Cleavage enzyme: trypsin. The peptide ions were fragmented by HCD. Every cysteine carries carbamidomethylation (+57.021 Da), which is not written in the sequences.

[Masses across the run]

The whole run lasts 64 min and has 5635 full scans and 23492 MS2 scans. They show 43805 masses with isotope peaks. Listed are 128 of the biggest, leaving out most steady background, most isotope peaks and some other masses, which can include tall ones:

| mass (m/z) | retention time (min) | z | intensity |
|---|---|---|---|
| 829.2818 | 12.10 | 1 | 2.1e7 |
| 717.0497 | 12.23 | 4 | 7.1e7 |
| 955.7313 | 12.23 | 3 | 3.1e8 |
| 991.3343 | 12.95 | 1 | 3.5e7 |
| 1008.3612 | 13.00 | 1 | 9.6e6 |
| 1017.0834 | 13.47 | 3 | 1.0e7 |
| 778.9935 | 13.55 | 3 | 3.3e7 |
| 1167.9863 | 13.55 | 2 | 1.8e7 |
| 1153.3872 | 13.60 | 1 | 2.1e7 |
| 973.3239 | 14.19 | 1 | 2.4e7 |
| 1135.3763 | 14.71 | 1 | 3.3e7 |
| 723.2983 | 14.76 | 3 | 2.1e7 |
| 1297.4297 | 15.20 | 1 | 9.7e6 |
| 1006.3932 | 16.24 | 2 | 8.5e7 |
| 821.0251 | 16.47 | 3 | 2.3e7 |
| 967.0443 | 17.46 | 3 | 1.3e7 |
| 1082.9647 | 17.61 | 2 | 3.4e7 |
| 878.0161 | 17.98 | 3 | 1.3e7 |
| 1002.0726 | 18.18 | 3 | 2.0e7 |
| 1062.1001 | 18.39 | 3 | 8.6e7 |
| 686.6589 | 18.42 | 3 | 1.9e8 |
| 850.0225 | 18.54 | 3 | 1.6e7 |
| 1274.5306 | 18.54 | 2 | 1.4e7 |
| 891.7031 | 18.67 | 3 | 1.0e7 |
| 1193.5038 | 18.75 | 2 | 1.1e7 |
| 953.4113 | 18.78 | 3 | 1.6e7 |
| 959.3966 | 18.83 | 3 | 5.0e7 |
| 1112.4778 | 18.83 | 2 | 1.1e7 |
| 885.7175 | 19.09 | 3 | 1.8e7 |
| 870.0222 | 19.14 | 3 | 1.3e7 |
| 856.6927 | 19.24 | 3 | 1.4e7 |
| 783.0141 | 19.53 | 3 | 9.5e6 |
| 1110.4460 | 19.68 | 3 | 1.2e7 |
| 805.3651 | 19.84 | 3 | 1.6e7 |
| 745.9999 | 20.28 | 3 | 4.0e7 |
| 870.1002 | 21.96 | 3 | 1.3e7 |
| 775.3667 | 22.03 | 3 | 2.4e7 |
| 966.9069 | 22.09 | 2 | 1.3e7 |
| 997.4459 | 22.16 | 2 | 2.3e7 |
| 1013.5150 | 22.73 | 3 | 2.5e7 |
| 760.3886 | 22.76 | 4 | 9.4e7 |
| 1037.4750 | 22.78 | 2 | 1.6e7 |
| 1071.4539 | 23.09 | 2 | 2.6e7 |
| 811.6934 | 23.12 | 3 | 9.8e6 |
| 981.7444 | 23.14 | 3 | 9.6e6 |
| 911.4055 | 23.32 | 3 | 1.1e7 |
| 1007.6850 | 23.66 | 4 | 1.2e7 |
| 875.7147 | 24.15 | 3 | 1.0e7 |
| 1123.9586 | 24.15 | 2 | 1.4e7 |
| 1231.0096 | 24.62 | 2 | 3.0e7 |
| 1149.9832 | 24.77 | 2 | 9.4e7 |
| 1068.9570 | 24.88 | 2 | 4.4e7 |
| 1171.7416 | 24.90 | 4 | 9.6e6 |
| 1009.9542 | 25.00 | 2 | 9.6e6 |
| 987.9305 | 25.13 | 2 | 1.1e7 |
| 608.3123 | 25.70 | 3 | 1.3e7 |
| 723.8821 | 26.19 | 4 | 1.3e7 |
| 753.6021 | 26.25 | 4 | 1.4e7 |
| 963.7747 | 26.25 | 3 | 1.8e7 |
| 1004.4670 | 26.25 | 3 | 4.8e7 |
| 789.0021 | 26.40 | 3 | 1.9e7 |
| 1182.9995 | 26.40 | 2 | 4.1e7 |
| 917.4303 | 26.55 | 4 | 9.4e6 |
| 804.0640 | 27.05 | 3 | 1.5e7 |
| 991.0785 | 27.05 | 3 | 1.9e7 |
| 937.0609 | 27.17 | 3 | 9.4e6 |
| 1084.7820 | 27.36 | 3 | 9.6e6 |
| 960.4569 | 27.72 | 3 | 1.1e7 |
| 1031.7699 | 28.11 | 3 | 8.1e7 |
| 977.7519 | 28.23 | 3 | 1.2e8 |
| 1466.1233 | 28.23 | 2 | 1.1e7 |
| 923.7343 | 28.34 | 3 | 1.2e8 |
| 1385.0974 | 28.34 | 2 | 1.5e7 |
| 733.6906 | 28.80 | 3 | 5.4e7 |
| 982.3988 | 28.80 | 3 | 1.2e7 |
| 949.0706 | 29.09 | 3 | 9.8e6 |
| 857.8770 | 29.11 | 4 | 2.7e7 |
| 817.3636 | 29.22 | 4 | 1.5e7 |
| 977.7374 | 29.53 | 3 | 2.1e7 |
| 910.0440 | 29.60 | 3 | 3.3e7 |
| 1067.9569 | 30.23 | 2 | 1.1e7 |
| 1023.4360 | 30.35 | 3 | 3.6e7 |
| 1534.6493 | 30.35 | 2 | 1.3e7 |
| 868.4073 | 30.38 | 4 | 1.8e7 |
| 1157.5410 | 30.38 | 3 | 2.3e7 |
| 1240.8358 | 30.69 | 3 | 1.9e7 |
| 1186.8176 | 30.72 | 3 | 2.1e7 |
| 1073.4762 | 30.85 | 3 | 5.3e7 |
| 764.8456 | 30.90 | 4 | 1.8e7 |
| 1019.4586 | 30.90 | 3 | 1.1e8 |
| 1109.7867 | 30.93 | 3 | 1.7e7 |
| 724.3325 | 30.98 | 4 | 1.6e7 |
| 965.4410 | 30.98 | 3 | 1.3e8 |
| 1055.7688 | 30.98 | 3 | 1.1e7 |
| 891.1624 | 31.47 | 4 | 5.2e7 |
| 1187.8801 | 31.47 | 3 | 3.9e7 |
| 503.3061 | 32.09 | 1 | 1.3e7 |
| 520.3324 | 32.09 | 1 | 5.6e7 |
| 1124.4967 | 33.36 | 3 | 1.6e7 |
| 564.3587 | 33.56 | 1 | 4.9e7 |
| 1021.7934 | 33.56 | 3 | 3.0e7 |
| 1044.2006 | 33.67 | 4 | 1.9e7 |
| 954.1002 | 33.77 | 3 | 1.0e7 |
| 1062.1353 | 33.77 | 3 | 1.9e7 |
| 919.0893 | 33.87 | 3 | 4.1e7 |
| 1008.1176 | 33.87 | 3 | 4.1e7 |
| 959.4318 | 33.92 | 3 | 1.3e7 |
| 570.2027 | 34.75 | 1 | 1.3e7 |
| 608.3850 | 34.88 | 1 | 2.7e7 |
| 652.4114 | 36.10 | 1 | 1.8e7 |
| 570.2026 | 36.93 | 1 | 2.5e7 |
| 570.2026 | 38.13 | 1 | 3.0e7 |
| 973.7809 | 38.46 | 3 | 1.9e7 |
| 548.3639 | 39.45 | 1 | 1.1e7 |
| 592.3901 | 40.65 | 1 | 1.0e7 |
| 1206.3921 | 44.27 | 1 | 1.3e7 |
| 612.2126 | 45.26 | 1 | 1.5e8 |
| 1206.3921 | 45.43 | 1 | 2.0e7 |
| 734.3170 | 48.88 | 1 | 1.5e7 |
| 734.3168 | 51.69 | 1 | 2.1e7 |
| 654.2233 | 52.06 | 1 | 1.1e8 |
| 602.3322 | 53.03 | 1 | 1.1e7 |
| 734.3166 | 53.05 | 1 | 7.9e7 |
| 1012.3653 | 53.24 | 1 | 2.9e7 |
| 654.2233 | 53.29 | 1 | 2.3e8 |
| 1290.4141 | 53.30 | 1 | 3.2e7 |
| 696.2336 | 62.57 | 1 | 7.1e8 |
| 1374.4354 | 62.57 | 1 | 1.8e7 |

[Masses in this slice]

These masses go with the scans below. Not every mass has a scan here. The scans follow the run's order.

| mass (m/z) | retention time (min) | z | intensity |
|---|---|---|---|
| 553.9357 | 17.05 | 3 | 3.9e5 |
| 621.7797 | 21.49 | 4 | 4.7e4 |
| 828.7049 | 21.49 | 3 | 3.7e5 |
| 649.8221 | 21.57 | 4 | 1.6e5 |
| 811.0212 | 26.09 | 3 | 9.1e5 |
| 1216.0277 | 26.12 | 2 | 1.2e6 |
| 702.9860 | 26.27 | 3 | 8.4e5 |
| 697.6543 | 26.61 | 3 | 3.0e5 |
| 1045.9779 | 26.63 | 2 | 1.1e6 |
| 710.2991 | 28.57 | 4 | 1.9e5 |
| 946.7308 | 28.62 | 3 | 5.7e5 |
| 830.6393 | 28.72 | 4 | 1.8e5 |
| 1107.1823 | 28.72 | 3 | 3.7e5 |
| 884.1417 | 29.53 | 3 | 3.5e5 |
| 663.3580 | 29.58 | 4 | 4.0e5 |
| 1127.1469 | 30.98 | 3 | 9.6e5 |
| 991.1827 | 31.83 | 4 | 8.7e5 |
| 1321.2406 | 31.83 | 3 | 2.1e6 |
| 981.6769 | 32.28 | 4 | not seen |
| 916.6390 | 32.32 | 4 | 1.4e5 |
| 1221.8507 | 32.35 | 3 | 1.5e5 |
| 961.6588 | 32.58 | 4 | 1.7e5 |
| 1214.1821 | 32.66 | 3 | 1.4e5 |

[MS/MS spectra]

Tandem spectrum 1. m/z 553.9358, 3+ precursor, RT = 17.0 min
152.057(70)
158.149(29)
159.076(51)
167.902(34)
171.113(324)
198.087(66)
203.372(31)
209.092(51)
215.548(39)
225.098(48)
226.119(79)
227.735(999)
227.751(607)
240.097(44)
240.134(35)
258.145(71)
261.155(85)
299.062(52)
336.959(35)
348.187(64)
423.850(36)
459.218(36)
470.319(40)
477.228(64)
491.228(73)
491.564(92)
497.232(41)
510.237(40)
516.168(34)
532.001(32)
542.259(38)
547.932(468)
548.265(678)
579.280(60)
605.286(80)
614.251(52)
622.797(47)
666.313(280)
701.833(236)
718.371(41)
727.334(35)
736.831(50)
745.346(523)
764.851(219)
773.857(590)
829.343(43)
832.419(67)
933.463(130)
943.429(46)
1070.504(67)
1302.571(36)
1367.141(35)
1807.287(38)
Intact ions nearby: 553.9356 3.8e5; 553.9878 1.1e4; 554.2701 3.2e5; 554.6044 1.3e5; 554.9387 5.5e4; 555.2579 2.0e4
Candidates:
* LGSASSSHTNIQESNK - confident, 99%
Fragment matches:
- SA internal, 159.076
- b2, 171.113
- SH internal, 225.098
- b3-H2O, 240.134
- b3, 258.145
- y2, 261.155
- y3, 348.187
- y4-H2O, 459.218
- y4, 477.228
- y14 3+, 497.232
- precursor-H2O 3+, 547.932
- precursor-NH3 3+, 548.265
- y10 2+, 579.280
- y5, 605.286
- y11 2+, 622.797
- y12 2+, 666.313
- y13 2+, 701.833
- y6, 718.371
- b8, 727.334
- y14-NH3 2+, 736.831
- y14 2+, 745.346
- y15-H2O 2+, 764.851
- y15 2+, 773.857
- y7, 832.419
- y8, 933.463

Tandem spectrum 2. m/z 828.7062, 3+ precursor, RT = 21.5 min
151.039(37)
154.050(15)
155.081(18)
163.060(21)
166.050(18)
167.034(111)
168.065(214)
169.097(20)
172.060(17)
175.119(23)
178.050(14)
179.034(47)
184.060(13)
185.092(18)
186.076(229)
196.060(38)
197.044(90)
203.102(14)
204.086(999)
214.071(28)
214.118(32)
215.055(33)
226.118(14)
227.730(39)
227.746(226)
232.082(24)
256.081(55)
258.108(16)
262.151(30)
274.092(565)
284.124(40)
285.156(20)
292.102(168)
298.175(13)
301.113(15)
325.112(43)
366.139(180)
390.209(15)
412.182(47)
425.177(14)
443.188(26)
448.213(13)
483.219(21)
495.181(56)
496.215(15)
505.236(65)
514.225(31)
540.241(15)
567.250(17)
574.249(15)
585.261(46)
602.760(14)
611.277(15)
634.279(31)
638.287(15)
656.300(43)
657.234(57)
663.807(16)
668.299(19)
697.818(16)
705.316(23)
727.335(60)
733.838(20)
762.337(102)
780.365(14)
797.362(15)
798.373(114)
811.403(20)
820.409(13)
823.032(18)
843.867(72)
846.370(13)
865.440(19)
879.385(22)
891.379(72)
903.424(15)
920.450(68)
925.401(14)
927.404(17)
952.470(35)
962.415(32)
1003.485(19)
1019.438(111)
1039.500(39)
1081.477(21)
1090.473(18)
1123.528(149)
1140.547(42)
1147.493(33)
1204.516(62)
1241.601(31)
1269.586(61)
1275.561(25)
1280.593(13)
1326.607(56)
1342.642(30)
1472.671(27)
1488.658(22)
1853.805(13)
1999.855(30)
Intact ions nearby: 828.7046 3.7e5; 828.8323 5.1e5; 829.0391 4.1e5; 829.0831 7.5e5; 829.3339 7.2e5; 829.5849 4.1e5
Candidates:
* AAAAGGDAAAAPGEQAGGAGAEGAEGGESR - confident, 99%
Fragment matches:
- y1, 175.119
- b3, 214.118
- APG internal, 226.118
- DAA internal, 258.108
- y2, 262.151
- PGE internal, 284.124
- b4, 285.156
- AGGD internal, 301.113
- PGEQ internal, 412.182
- y4, 448.213
- PGEQA internal, 483.219
- b7-H2O, 496.215
- y5, 505.236
- b7, 514.225
- PGEQAG internal, 540.241
- b8-H2O, 567.250
- y13 2+, 574.249
- b8, 585.261
- y14 2+, 602.760
- y6, 634.279
- y15 2+, 638.287
- b9, 656.300
- y7, 705.316
- b10, 727.335
- y8, 762.337
- b11-H2O, 780.365
- b11, 798.373
- precursor-NH3 3+, 823.032
- y19 2+, 843.867
- y20 2+, 879.385
- y9, 891.379
- y10, 962.415
- y11, 1019.438
- y12, 1090.473
- y13, 1147.493
- y14, 1204.516
- y15, 1275.561
- b16, 1280.593

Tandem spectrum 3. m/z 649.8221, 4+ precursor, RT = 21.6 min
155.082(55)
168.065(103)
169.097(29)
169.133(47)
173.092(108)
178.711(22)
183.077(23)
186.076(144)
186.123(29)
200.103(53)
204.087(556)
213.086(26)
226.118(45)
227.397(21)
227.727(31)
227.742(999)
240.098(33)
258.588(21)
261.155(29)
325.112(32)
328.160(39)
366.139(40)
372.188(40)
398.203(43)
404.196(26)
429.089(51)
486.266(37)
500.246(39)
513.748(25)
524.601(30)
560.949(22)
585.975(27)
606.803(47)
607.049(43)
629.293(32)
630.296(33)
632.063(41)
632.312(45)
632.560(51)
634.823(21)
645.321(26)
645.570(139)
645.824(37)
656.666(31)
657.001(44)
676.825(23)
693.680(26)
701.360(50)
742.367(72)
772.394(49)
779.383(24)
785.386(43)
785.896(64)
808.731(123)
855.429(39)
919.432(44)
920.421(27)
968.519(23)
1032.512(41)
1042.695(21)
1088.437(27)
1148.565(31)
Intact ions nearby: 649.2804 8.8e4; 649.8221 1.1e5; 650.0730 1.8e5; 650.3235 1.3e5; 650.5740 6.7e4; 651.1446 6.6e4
Candidates:
* ATAQQEPDGKPASSPVIM(+15.99)ASQTTHK - probable, 90%
Fragment matches:
- b2-H2O, 155.082
- b2, 173.092
- b3-H2O, 226.118
- AQQ internal, 328.160
- b4, 372.188
- PDGK internal, 398.203
- y4, 486.266
- b5, 500.246
- b10 2+, 513.748
- y17 3+, 585.975
- y23 4+, 606.803
- y23 4+ isotope, 607.049
- b6, 629.293
- y24 4+, 632.063
- y24 4+ isotope, 632.312
- y24 4+ 2nd isotope, 632.560
- precursor-H2O 4+, 645.321
- precursor-NH3 4+, 645.570
- precursor-NH3 4+ isotope, 645.824
- y19 3+, 656.666
- y19 3+ isotope, 657.001
- y6, 701.360
- y21 3+, 742.367
- y7, 772.394
- y15 2+, 785.896
- y23 3+, 808.731
- y8-CH4SO, 855.429
- y8, 919.432
- y9-CH4SO, 968.519
- y9, 1032.512

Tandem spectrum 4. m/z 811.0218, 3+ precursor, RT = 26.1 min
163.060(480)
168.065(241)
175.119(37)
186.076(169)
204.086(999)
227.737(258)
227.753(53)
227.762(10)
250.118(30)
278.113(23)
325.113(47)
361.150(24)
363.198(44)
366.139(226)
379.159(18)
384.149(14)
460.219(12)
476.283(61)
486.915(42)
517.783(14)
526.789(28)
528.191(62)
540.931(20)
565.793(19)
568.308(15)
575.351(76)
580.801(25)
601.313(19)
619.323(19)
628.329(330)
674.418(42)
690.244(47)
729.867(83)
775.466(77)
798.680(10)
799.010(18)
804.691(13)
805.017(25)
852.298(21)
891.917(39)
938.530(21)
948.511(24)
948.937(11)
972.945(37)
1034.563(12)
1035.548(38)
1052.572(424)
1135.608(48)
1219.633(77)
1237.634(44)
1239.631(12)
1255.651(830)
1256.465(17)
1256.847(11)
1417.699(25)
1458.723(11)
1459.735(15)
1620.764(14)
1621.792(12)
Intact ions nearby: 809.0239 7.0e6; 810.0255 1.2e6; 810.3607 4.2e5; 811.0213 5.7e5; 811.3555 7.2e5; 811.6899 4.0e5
Candidates:
* N(+1378.48)YTVVLSTR - probable, 90%
Fragment matches:
- oxonium HexNAc-2H2O, 168.065
- y1, 175.119
- oxonium HexNAc-H2O, 186.076
- oxonium HexNAc, 204.086
- a2, 250.118
- b2, 278.113
- b3-H2O, 361.150
- y3, 363.198
- oxonium HexHexNAc, 366.139
- b3, 379.159
- b4-H2O, 460.219
- y4, 476.283
- Y2 3+, 486.915
- Y0 2+, 526.789
- oxonium Hex2HexNAc, 528.191
- Y3 3+, 540.931
- y5, 575.351
- Y1 2+, 628.329
- y6, 674.418
- Y2 2+, 729.867
- y7, 775.466
- Y4 2+, 891.917
- y8, 938.530
- Y5 2+, 972.945
- Y0, 1052.572
- Y1, 1255.651
- Y2, 1458.723
- Y2 isotope, 1459.735

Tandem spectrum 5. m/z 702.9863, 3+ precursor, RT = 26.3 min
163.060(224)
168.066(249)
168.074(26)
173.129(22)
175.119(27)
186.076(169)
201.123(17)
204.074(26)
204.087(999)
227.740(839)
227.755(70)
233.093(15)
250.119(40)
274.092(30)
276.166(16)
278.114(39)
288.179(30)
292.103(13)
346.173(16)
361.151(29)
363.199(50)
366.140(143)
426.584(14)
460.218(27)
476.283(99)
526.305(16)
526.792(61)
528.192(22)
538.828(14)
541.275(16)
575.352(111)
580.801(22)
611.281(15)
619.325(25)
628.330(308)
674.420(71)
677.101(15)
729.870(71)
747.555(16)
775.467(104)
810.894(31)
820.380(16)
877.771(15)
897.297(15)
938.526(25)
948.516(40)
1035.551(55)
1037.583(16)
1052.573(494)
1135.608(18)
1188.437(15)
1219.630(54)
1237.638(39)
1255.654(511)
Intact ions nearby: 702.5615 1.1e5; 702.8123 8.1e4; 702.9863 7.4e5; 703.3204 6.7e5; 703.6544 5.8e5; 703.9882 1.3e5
Candidates:
* NYTVVLSTR, glycosylated (about 1054 Da of glycan, composition uncertain) - probable, 90%
Fragment matches:
- oxonium HexNAc-2H2O, 168.066
- TV-CO internal, 173.129
- y1, 175.119
- oxonium HexNAc-H2O, 186.076
- TV internal, 201.123
- oxonium HexNAc, 204.087
- a2, 250.119
- y2, 276.166
- b2, 278.114
- y5 2+, 288.179
- y3-NH3, 346.173
- b3-H2O, 361.151
- y3, 363.199
- oxonium HexHexNAc, 366.140
- b4-H2O, 460.218
- y4, 476.283
- Y0 2+, 526.792
- oxonium Hex2HexNAc, 528.192
- y5, 575.352
- Y1 2+, 628.330
- y6, 674.420
- Y2 2+, 729.870
- y7, 775.467
- Y3 2+, 810.894
- y8, 938.526
- Y0, 1052.573
- Y1, 1255.654

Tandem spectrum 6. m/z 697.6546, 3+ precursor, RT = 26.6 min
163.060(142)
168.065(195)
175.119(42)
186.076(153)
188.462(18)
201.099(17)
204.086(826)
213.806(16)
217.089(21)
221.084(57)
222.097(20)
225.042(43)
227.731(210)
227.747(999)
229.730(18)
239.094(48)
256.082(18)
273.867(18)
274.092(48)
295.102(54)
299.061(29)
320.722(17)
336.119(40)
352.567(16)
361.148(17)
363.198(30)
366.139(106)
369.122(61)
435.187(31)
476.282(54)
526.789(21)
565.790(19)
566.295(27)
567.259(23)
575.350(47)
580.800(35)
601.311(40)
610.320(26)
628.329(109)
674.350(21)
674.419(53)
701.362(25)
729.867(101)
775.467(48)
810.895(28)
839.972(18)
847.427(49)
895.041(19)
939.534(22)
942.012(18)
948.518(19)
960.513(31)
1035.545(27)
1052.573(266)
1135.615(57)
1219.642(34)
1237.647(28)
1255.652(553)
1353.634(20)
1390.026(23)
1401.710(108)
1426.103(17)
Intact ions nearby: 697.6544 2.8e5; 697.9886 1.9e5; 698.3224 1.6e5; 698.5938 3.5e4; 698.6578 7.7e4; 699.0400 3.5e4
Candidates:
* N(+1038.38)YTVVLSTR - probable, 90%
Fragment matches:
- oxonium HexNAc-2H2O, 168.065
- y1, 175.119
- oxonium HexNAc-H2O, 186.076
- oxonium HexNAc, 204.086
- b3-H2O, 361.148
- y3, 363.198
- oxonium HexHexNAc, 366.139
- y4, 476.282
- Y0 2+, 526.789
- y5, 575.350
- Y1 2+, 628.329
- y6, 674.419
- Y1+Fuc 2+, 701.362
- Y2 2+, 729.867
- y7, 775.467
- Y3 2+, 810.895
- Y0, 1052.573
- Y1, 1255.652
- Y1+Fuc, 1401.710

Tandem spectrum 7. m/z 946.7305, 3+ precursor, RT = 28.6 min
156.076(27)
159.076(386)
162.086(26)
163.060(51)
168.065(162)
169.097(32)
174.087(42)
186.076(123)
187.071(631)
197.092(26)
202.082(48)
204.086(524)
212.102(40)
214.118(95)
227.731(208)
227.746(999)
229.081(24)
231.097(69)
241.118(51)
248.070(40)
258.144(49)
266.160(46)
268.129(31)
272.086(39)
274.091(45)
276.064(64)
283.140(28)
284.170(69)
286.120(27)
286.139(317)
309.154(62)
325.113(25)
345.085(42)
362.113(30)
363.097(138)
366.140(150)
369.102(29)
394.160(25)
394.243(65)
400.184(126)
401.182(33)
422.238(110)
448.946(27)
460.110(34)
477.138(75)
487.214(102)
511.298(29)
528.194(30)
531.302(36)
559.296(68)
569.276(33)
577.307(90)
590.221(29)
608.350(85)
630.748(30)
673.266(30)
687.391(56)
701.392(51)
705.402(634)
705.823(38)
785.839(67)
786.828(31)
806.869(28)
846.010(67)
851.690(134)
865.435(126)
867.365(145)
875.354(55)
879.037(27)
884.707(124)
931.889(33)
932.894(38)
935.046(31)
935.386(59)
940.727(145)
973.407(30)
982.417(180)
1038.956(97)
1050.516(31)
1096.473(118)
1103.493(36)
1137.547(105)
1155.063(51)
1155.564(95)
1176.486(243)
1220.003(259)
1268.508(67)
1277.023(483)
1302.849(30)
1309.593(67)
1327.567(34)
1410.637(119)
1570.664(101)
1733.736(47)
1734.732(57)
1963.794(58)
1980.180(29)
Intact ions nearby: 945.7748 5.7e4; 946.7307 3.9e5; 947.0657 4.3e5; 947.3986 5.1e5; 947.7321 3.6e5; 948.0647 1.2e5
Candidates:
* DAVNSCDITEYCTGDSGQCPPNLHK - confident, 99%
Fragment matches:
- a2, 159.076
- NS-CO internal, 174.087
- b2, 187.071
- NS internal, 202.082
- PN internal, 212.102
- VN internal, 214.118
- TE internal, 231.097
- SC internal, 248.070
- a3, 258.144
- y2-H2O, 266.160
- b3-H2O, 268.129
- CD internal, 276.064
- y2, 284.170
- b3, 286.139
- PPN internal, 309.154
- SCD-H2O internal, 345.085
- NSC internal, 362.113
- SCD internal, 363.097
- TEY internal, 394.160
- b4, 400.184
- PPNL internal, 422.238
- NSCD internal, 477.138
- b5, 487.214
- y4, 511.298
- PPNLH internal, 559.296
- y10 2+, 569.276
- y5, 608.350
- y6, 705.402
- y13 2+, 705.823
- y14 2+, 785.839
- y22 3+, 851.690
- y7, 865.435
- y15 2+, 867.365
- b8, 875.354
- y23 3+, 884.707
- y16 2+, 931.889
- precursor-H2O 3+, 940.727
- y17-H2O 2+, 973.407
- y17 2+, 982.417
- y18 2+, 1038.956
- y9, 1050.516
- y19 2+, 1096.473
- y10, 1137.547
- y20 2+, 1176.486
- y21 2+, 1220.003
- b11, 1268.508
- y22 2+, 1277.023
- y12, 1309.593
- y13, 1410.637
- y14, 1570.664
- y15, 1733.736
- y15 isotope, 1734.732

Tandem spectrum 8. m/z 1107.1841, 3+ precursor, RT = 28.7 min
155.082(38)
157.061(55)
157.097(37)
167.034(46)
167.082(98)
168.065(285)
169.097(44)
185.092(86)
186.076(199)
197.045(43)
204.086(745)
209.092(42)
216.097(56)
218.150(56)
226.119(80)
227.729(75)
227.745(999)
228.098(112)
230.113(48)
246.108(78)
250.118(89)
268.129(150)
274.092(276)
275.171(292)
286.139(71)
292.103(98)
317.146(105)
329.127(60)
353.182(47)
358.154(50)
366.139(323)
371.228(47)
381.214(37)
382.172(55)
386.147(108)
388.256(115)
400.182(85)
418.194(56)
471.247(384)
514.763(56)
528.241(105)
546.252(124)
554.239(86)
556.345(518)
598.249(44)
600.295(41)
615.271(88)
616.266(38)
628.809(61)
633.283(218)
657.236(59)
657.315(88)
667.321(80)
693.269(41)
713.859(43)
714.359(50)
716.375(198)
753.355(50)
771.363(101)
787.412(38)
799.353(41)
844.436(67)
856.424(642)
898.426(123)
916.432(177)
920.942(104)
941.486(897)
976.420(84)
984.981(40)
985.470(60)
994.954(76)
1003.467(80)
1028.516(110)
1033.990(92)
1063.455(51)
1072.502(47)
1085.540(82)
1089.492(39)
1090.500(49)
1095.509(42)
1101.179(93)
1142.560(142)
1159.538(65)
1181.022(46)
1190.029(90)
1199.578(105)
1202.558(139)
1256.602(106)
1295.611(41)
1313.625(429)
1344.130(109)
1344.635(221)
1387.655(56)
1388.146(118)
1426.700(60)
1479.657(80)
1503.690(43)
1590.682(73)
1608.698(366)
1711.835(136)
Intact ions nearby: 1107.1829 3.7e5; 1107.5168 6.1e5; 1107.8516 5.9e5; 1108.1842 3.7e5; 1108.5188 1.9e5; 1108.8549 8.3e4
Candidates:
* SSAATQSPSVSSSSSGAEPSTLGGGGGSPGACPALGAK - confident, 99%
Fragment matches:
- PG internal, 155.082
- b2-H2O, 157.061
- SP-CO internal, 157.097
- SP-H2O internal, 167.082
- PA internal, 169.097
- SP internal, 185.092
- QS internal, 216.097
- y2, 218.150
- PGA internal, 226.119
- b3-H2O, 228.098
- TQ internal, 230.113
- b3, 246.108
- PST-H2O internal, 268.129
- y3, 275.171
- PST internal, 286.139
- b4, 317.146
- ACP internal, 329.127
- y4-NH3, 371.228
- PGAC internal, 386.147
- y4, 388.256
- b5-H2O, 400.182
- b5, 418.194
- y10 2+, 471.247
- y11 2+, 514.763
- b6-H2O, 528.241
- b6, 546.252
- PGACPA internal, 554.239
- y6, 556.345
- y14 2+, 600.295
- b7-H2O, 615.271
- y15 2+, 628.809
- b7, 633.283
- y16 2+, 657.315
- y17 2+, 713.859
- y17 2+ isotope, 714.359
- y7, 716.375
- y8, 787.412
- b9-H2O, 799.353
- y9, 844.436
- y20 2+, 856.424
- b10-H2O, 898.426
- b10, 916.432
- y21 2+, 920.942
- y10, 941.486
- y23 2+, 984.981
- b11, 1003.467
- y11, 1028.516
- y12, 1085.540
- b12, 1090.500
- precursor-H2O 3+, 1101.179
- y13, 1142.560
- y14, 1199.578
- y28 2+, 1202.558
- y15, 1256.602
- y30 2+, 1295.611
- y16, 1313.625
- y31 2+, 1344.130
- y31 2+ isotope, 1344.635
- y32 2+, 1387.655
- y32 2+ isotope, 1388.146
- y17, 1426.700
- b17, 1479.657
- b18-H2O, 1590.682
- b18, 1608.698
- y20, 1711.835

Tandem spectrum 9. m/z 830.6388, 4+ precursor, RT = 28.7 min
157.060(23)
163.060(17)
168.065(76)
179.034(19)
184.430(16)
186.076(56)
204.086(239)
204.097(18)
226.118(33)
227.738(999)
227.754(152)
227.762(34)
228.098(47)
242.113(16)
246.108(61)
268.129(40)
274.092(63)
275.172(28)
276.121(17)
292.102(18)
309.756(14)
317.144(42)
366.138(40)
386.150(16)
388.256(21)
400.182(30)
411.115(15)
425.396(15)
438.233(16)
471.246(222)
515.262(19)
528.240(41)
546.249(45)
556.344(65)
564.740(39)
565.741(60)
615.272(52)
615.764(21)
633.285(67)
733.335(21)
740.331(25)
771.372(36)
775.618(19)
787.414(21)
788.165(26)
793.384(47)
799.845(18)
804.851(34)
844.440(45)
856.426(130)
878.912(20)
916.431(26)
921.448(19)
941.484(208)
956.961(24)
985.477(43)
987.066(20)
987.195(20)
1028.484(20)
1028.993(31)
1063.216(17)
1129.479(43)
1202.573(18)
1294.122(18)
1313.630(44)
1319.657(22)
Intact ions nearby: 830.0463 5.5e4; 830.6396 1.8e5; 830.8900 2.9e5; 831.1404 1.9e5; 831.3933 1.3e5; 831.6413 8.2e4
The same neutral mass as scan 8, at another charge and at about the same time. Shared peaks include scan 8's y4, y6, y8, y9, y10, y10 2+, y16 and y20 2+.
Candidates:
* SSAATQSPSVSSSSSGAEPSTLGGGGGSPGACPALGAK - probable, 90%
Fragment matches:
- b2-H2O, 157.060
- PGA internal, 226.118
- b3-H2O, 228.098
- GSP internal, 242.113
- b3, 246.108
- y3, 275.172
- b4, 317.144
- PGAC internal, 386.150
- y4, 388.256
- b5-H2O, 400.182
- y10 2+, 471.246
- b6-H2O, 528.240
- b6, 546.249
- y6, 556.344
- b7-H2O, 615.272
- b7, 633.285
- y8, 787.414
- y9, 844.440
- y20 2+, 856.426
- b10, 916.431
- y10, 941.484
- y24 2+, 1028.484
- y24 2+ isotope, 1028.993
- y16, 1313.630

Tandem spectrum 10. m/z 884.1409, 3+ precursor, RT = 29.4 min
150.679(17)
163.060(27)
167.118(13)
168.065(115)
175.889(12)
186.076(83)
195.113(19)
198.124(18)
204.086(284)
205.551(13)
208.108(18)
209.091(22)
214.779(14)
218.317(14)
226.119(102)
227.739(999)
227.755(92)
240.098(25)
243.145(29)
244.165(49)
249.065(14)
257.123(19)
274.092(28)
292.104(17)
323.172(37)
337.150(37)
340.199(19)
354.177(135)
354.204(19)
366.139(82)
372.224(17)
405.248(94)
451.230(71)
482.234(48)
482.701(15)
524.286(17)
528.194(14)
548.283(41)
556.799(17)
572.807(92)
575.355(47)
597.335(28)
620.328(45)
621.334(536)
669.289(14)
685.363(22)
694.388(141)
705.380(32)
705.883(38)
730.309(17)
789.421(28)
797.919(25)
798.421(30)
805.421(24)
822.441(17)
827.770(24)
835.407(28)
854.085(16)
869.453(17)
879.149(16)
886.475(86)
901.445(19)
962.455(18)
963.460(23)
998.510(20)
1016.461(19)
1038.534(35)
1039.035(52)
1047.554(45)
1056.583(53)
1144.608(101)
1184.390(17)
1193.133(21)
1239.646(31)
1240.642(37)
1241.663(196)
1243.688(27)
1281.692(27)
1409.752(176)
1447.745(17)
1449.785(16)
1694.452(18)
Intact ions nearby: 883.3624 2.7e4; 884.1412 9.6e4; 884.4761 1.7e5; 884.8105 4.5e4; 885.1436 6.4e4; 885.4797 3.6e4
Candidates:
* GLPPPLPQQQPQQPPPQQPPQQPK - confident, 99%
Fragment matches:
- y2, 244.165
- QPP internal, 323.172
- PQQ internal, 354.177
- y3, 372.224
- LPPP internal, 405.248
- PQQP internal, 451.230
- PQQQ internal, 482.234
- y9 2+, 524.286
- PQQPP internal, 548.283
- y10 2+, 572.807
- b6, 575.355
- y5, 597.335
- y11 2+, 621.334
- y12 2+, 685.363
- y6, 694.388
- y14 2+, 797.919
- y14 2+ isotope, 798.421
- y7-NH3, 805.421
- y7, 822.441
- y18 2+, 1038.534
- y18 2+ isotope, 1039.035
- y9, 1047.554
- b10, 1056.583
- y10, 1144.608
- y11, 1241.663
- b12, 1281.692
- b13, 1409.752

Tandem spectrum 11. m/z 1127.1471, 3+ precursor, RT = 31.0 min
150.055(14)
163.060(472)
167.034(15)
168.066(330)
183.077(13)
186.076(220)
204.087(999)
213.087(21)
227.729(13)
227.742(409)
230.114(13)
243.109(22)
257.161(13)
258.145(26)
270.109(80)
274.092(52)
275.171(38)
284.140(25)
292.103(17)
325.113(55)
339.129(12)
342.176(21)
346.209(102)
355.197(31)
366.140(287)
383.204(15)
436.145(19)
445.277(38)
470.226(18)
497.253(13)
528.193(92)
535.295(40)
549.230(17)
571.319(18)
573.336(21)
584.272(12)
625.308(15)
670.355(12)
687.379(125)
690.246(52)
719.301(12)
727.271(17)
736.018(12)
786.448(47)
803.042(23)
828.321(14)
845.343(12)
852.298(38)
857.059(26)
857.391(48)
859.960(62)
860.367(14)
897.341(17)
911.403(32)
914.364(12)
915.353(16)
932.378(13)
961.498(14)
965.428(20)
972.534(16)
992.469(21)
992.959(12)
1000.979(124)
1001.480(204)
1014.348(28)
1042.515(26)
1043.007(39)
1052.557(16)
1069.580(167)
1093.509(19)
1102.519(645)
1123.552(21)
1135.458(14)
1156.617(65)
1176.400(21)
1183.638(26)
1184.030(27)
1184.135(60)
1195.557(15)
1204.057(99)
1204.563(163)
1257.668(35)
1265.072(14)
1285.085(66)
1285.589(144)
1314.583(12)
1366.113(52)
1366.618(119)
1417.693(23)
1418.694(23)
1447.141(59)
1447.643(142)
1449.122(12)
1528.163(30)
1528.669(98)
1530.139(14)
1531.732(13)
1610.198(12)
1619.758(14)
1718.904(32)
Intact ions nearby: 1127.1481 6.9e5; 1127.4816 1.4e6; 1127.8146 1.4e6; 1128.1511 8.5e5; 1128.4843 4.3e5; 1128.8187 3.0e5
Candidates:
* GPDLSNCTSPWVNQVAQK carrying about 1378 Da of N-glycan of unsettled composition - probable, 90%
Fragment matches:
- oxonium HexNAc-2H2O, 168.066
- oxonium HexNAc-H2O, 186.076
- oxonium HexNAc, 204.087
- PD internal, 213.087
- NQ internal, 243.109
- y2-H2O, 257.161
- y2-NH3, 258.145
- b3, 270.109
- y2, 275.171
- PW internal, 284.140
- VNQ internal, 342.176
- y3, 346.209
- oxonium HexHexNAc, 366.140
- y4, 445.277
- b5, 470.226
- PWVN internal, 497.253
- oxonium Hex2HexNAc, 528.193
- y9 2+, 535.295
- y5, 573.336
- b6, 584.272
- PWVNQ internal, 625.308
- y6-NH3, 670.355
- y6, 687.379
- b7-NH3, 727.271
- y7, 786.448
- Y2 3+, 803.042
- b8-NH3, 828.321
- b8, 845.343
- Y3 3+, 857.059
- Y3 3+ isotope, 857.391
- b9-H2O, 914.364
- b9-NH3, 915.353
- b9, 932.378
- y8, 972.534
- Y0 2+, 1000.979
- Y0 2+ isotope, 1001.480
- y9-NH3, 1052.557
- y9, 1069.580
- Y1 2+, 1102.519
- y10, 1156.617
- Y2 2+, 1204.057
- Y2 2+ isotope, 1204.563
- y11, 1257.668
- Y3 2+, 1285.085
- Y3 2+ isotope, 1285.589
- b12, 1314.583
- Y4 2+, 1366.113
- Y4 2+ isotope, 1366.618
- y12, 1417.693
- y12 isotope, 1418.694
- Y5 2+, 1447.141
- Y5 2+ isotope, 1447.643
- y13, 1531.732

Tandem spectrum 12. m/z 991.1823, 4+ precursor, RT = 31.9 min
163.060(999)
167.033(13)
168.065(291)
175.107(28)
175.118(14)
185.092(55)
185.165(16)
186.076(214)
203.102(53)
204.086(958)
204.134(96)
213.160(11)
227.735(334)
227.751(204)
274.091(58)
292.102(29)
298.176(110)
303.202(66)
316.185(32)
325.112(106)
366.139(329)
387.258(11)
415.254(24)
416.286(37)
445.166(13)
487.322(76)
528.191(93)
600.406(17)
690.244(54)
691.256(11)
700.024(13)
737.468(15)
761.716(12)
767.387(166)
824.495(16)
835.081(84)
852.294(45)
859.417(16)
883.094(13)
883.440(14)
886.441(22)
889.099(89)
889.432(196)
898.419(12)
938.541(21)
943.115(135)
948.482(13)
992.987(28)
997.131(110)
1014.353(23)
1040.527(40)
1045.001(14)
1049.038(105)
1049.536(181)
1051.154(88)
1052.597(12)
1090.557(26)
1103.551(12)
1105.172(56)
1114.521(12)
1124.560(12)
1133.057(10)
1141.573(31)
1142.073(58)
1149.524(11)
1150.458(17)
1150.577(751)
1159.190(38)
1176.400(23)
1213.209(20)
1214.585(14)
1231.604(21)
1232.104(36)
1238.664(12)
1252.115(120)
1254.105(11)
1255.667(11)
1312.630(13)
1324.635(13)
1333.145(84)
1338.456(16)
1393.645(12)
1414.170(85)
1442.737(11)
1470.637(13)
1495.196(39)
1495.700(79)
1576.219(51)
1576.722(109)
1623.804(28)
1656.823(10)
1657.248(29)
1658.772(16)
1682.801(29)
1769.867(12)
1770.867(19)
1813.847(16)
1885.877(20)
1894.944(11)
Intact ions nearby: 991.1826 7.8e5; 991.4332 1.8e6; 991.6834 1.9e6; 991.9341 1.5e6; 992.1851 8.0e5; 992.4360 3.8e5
Candidates:
* TTLVDNNTWNNSHIALVGK, glycosylated (about 1865 Da of glycan, composition uncertain) - probable, 90%
Fragment matches:
- oxonium HexNAc-2H2O, 168.065
- a2, 175.107
- b2-H2O, 185.092
- LV-CO internal, 185.165
- oxonium HexNAc-H2O, 186.076
- b2, 203.102
- oxonium HexNAc, 204.086
- y2, 204.134
- LV internal, 213.160
- b3-H2O, 298.176
- y3, 303.202
- b3, 316.185
- oxonium HexHexNAc, 366.139
- a4, 387.258
- b4, 415.254
- y4, 416.286
- DNNT internal, 445.166
- y5, 487.322
- oxonium Hex2HexNAc, 528.191
- y6, 600.406
- y7, 737.468
- Y1 3+, 767.387
- y8, 824.495
- Y2 3+, 835.081
- b8, 859.417
- Y3 3+, 889.099
- b16-NH3 2+, 889.432
- y9, 938.541
- Y4 3+, 943.115
- Y5 3+, 997.131
- Y0 2+, 1049.038
- Y0 2+ isotope, 1049.536
- Y1 2+, 1150.577
- y11, 1238.664
- Y2 2+, 1252.115
- Y3 2+, 1333.145
- Y4 2+, 1414.170
- Y5 2+, 1495.196
- Y5 2+ isotope, 1495.700

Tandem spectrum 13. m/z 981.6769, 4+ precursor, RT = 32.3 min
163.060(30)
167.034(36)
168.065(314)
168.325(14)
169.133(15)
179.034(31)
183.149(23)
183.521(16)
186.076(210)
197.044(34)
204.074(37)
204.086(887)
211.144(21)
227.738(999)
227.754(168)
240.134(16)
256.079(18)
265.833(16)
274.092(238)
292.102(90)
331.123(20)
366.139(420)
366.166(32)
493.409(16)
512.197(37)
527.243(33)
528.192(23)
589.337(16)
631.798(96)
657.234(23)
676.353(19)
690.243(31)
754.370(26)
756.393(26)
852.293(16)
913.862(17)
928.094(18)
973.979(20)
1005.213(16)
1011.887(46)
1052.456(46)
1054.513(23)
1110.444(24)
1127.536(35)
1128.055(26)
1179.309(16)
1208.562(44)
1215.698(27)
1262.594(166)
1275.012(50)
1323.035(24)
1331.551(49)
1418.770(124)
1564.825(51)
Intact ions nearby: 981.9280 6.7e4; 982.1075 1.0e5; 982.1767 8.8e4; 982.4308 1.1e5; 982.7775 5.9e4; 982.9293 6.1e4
Candidates:
* EGTCQLGDQCCYSHSPAAPVASGDIPITDCPETTTK - possible, 60%
Fragment matches:
- y11 2+, 631.798
- y6, 676.353
- b18 2+, 1011.887
- y9, 1052.456
- y11, 1262.594
- b24 2+, 1275.012
- b25-NH3 2+, 1323.035
- b25 2+, 1331.551

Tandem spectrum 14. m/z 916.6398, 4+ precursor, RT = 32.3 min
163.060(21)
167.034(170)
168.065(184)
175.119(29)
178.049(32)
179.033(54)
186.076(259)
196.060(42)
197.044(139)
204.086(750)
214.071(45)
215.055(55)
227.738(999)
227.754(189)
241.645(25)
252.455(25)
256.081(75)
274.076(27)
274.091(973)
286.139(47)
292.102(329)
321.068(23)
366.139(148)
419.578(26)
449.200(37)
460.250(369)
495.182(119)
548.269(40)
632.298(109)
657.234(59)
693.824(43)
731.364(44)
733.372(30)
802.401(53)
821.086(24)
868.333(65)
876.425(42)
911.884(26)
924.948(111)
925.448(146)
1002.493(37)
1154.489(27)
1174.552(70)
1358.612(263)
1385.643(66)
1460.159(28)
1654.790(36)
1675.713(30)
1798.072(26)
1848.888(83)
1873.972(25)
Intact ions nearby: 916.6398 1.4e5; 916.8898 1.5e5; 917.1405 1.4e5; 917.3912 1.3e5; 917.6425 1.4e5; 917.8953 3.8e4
Candidates:
* GVEYVCCPPPATPNPSGMAVGDPSTR, carrying O-linked sugar of composition HexNAc1Hex1NeuAc2 (+947.323 Da) at an undetermined site - probable, 90%
Fragment matches:
- oxonium HexNAc-2H2O, 168.065
- y1, 175.119
- oxonium HexNAc-H2O, 186.076
- oxonium HexNAc, 204.086
- oxonium NeuAc-H2O, 274.091
- b3, 286.139
- oxonium NeuAc, 292.102
- CC internal, 321.068
- oxonium HexHexNAc, 366.139
- b4, 449.200
- y4, 460.250
- b5, 548.269
- y6, 632.298
- oxonium HexHexNAcNeuAc, 657.234
- y7, 731.364
- y8, 802.401
- b7, 868.333
- y18 2+, 876.425
- y19 2+, 924.948
- y19 2+ isotope, 925.448
- y12, 1174.552
- Y0 2+, 1358.612
- y14, 1385.643
- Y1 2+, 1460.159
- y17, 1654.790
- y19, 1848.888

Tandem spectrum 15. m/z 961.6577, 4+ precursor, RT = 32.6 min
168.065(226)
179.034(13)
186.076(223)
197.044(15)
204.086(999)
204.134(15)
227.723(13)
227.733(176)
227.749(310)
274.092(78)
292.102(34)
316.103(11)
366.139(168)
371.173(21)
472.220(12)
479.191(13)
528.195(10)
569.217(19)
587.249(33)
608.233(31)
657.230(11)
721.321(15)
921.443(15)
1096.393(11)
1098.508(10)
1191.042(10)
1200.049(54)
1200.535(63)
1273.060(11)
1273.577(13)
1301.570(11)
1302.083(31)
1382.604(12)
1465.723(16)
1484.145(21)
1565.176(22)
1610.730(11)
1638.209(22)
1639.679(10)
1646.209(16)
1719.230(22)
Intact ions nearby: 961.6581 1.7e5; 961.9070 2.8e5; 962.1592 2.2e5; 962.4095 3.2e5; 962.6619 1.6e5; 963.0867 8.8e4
Candidates:
* CPLTDPQVSNYSLIECDGK plus an N-glycan near 1648 Da; its composition is open - probable, 90%
Fragment matches:
- oxonium HexNAc-2H2O, 168.065
- oxonium HexNAc-H2O, 186.076
- oxonium HexNAc, 204.086
- y2, 204.134
- oxonium HexHexNAc, 366.139
- b3, 371.173
- b4, 472.220
- y4, 479.191
- oxonium Hex2HexNAc, 528.195
- b5, 587.249
- y5, 608.233
- y6, 721.321
- y8, 921.443
- Y0 2+, 1098.508
- Y1 2+, 1200.049
- Y1+Fuc 2+, 1273.060
- Y2 2+, 1301.570
- Y2 2+ isotope, 1302.083
- Y3 2+, 1382.604

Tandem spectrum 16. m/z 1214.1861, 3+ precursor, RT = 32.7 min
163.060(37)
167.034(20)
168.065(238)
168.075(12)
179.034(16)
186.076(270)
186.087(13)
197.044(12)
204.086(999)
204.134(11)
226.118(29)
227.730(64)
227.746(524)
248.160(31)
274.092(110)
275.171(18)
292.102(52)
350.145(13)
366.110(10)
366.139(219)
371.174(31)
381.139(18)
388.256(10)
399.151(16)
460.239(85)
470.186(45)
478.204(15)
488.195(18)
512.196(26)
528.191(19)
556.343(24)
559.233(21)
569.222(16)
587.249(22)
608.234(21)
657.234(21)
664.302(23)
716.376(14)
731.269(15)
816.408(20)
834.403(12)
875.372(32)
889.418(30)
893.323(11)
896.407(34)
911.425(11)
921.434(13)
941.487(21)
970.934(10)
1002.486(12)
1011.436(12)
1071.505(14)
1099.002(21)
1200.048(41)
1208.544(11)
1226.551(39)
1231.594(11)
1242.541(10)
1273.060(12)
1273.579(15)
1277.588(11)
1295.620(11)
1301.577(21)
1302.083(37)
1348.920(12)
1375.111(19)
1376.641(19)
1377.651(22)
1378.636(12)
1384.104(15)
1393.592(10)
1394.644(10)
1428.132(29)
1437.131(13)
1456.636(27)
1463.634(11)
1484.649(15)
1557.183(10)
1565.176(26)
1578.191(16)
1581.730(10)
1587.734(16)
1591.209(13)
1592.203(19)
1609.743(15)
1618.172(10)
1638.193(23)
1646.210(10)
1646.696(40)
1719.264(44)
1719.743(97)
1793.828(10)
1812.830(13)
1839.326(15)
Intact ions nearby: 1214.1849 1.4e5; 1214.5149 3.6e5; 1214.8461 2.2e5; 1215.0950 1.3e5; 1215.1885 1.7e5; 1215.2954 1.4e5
Candidates:
* CPLTDPQVSNYSLIECDGK, glycosylated (about 1445 Da of glycan, composition uncertain) - probable, 90%
Fragment matches:
- oxonium HexNAc-2H2O, 168.065
- oxonium HexNAc-H2O, 186.076
- oxonium HexNAc, 204.086
- y2, 204.134
- PQ internal, 226.118
- oxonium HexHexNAc, 366.139
- b3, 371.174
- oxonium HexHexNAcFuc, 512.196
- oxonium Hex2HexNAc, 528.191
- b5, 587.249
- y5, 608.234
- y7, 834.403
- b8, 911.425
- y8, 921.434
- Y1 2+, 1200.048
- Y1+Fuc 2+, 1273.060
- Y2 2+, 1301.577
- Y2 2+ isotope, 1302.083
- Y4 2+, 1463.634
- y14, 1609.743

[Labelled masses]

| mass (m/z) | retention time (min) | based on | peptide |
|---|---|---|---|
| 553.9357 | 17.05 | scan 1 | LGSASSSHTNIQESNK |
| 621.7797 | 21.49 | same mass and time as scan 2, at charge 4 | AAAAGGDAAAAPGEQAGGAGAEGAEGGESR |
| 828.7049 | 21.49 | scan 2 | AAAAGGDAAAAPGEQAGGAGAEGAEGGESR |
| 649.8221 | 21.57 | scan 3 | ATAQQEPDGKPASSPVIM(+15.99)ASQTTHK |
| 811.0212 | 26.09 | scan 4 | N(+1378.48)YTVVLSTR |
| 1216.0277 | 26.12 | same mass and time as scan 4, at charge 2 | N(+1378.48)YTVVLSTR |
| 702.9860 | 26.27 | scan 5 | NYTVVLSTR, glycosylated (about 1054 Da of glycan, composition uncertain) |
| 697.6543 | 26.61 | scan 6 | N(+1038.38)YTVVLSTR |
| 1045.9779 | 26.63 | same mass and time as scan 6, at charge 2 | N(+1038.38)YTVVLSTR |
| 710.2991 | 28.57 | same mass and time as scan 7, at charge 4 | DAVNSCDITEYCTGDSGQCPPNLHK |
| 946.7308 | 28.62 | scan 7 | DAVNSCDITEYCTGDSGQCPPNLHK |
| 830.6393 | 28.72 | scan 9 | SSAATQSPSVSSSSSGAEPSTLGGGGGSPGACPALGAK |
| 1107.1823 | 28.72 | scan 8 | SSAATQSPSVSSSSSGAEPSTLGGGGGSPGACPALGAK |
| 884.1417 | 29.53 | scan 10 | GLPPPLPQQQPQQPPPQQPPQQPK |
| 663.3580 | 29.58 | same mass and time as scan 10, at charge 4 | GLPPPLPQQQPQQPPPQQPPQQPK |
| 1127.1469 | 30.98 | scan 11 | GPDLSNCTSPWVNQVAQK plus an N-glycan near 1378 Da; its composition is open |
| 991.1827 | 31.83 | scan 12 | TTLVDNNTWNNSHIALVGK carrying about 1865 Da of N-glycan of unsettled composition |
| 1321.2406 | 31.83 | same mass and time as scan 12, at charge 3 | TTLVDNNTWNNSHIALVGK, glycosylated (about 1865 Da of glycan, composition uncertain) |
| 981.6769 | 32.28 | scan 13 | EGTCQLGDQCCYSHSPAAPVASGDIPITDCPETTTK (uncertain) |
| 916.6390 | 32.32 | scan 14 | GVEYVCCPPPATPNPSGMAVGDPSTR with O-linked sugar of composition HexNAc1Hex1NeuAc2 (+947.323 Da); the site is not settled |
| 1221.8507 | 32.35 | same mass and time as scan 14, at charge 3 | GVEYVCCPPPATPNPSGMAVGDPSTR with O-linked sugar of composition HexNAc1Hex1NeuAc2 (+947.323 Da); the site is not settled |
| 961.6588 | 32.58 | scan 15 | CPLTDPQVSNYSLIECDGK with an N-glycan of about 1648 Da, composition not settled |
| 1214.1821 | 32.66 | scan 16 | CPLTDPQVSNYSLIECDGK, glycosylated (about 1445 Da of glycan, composition uncertain) |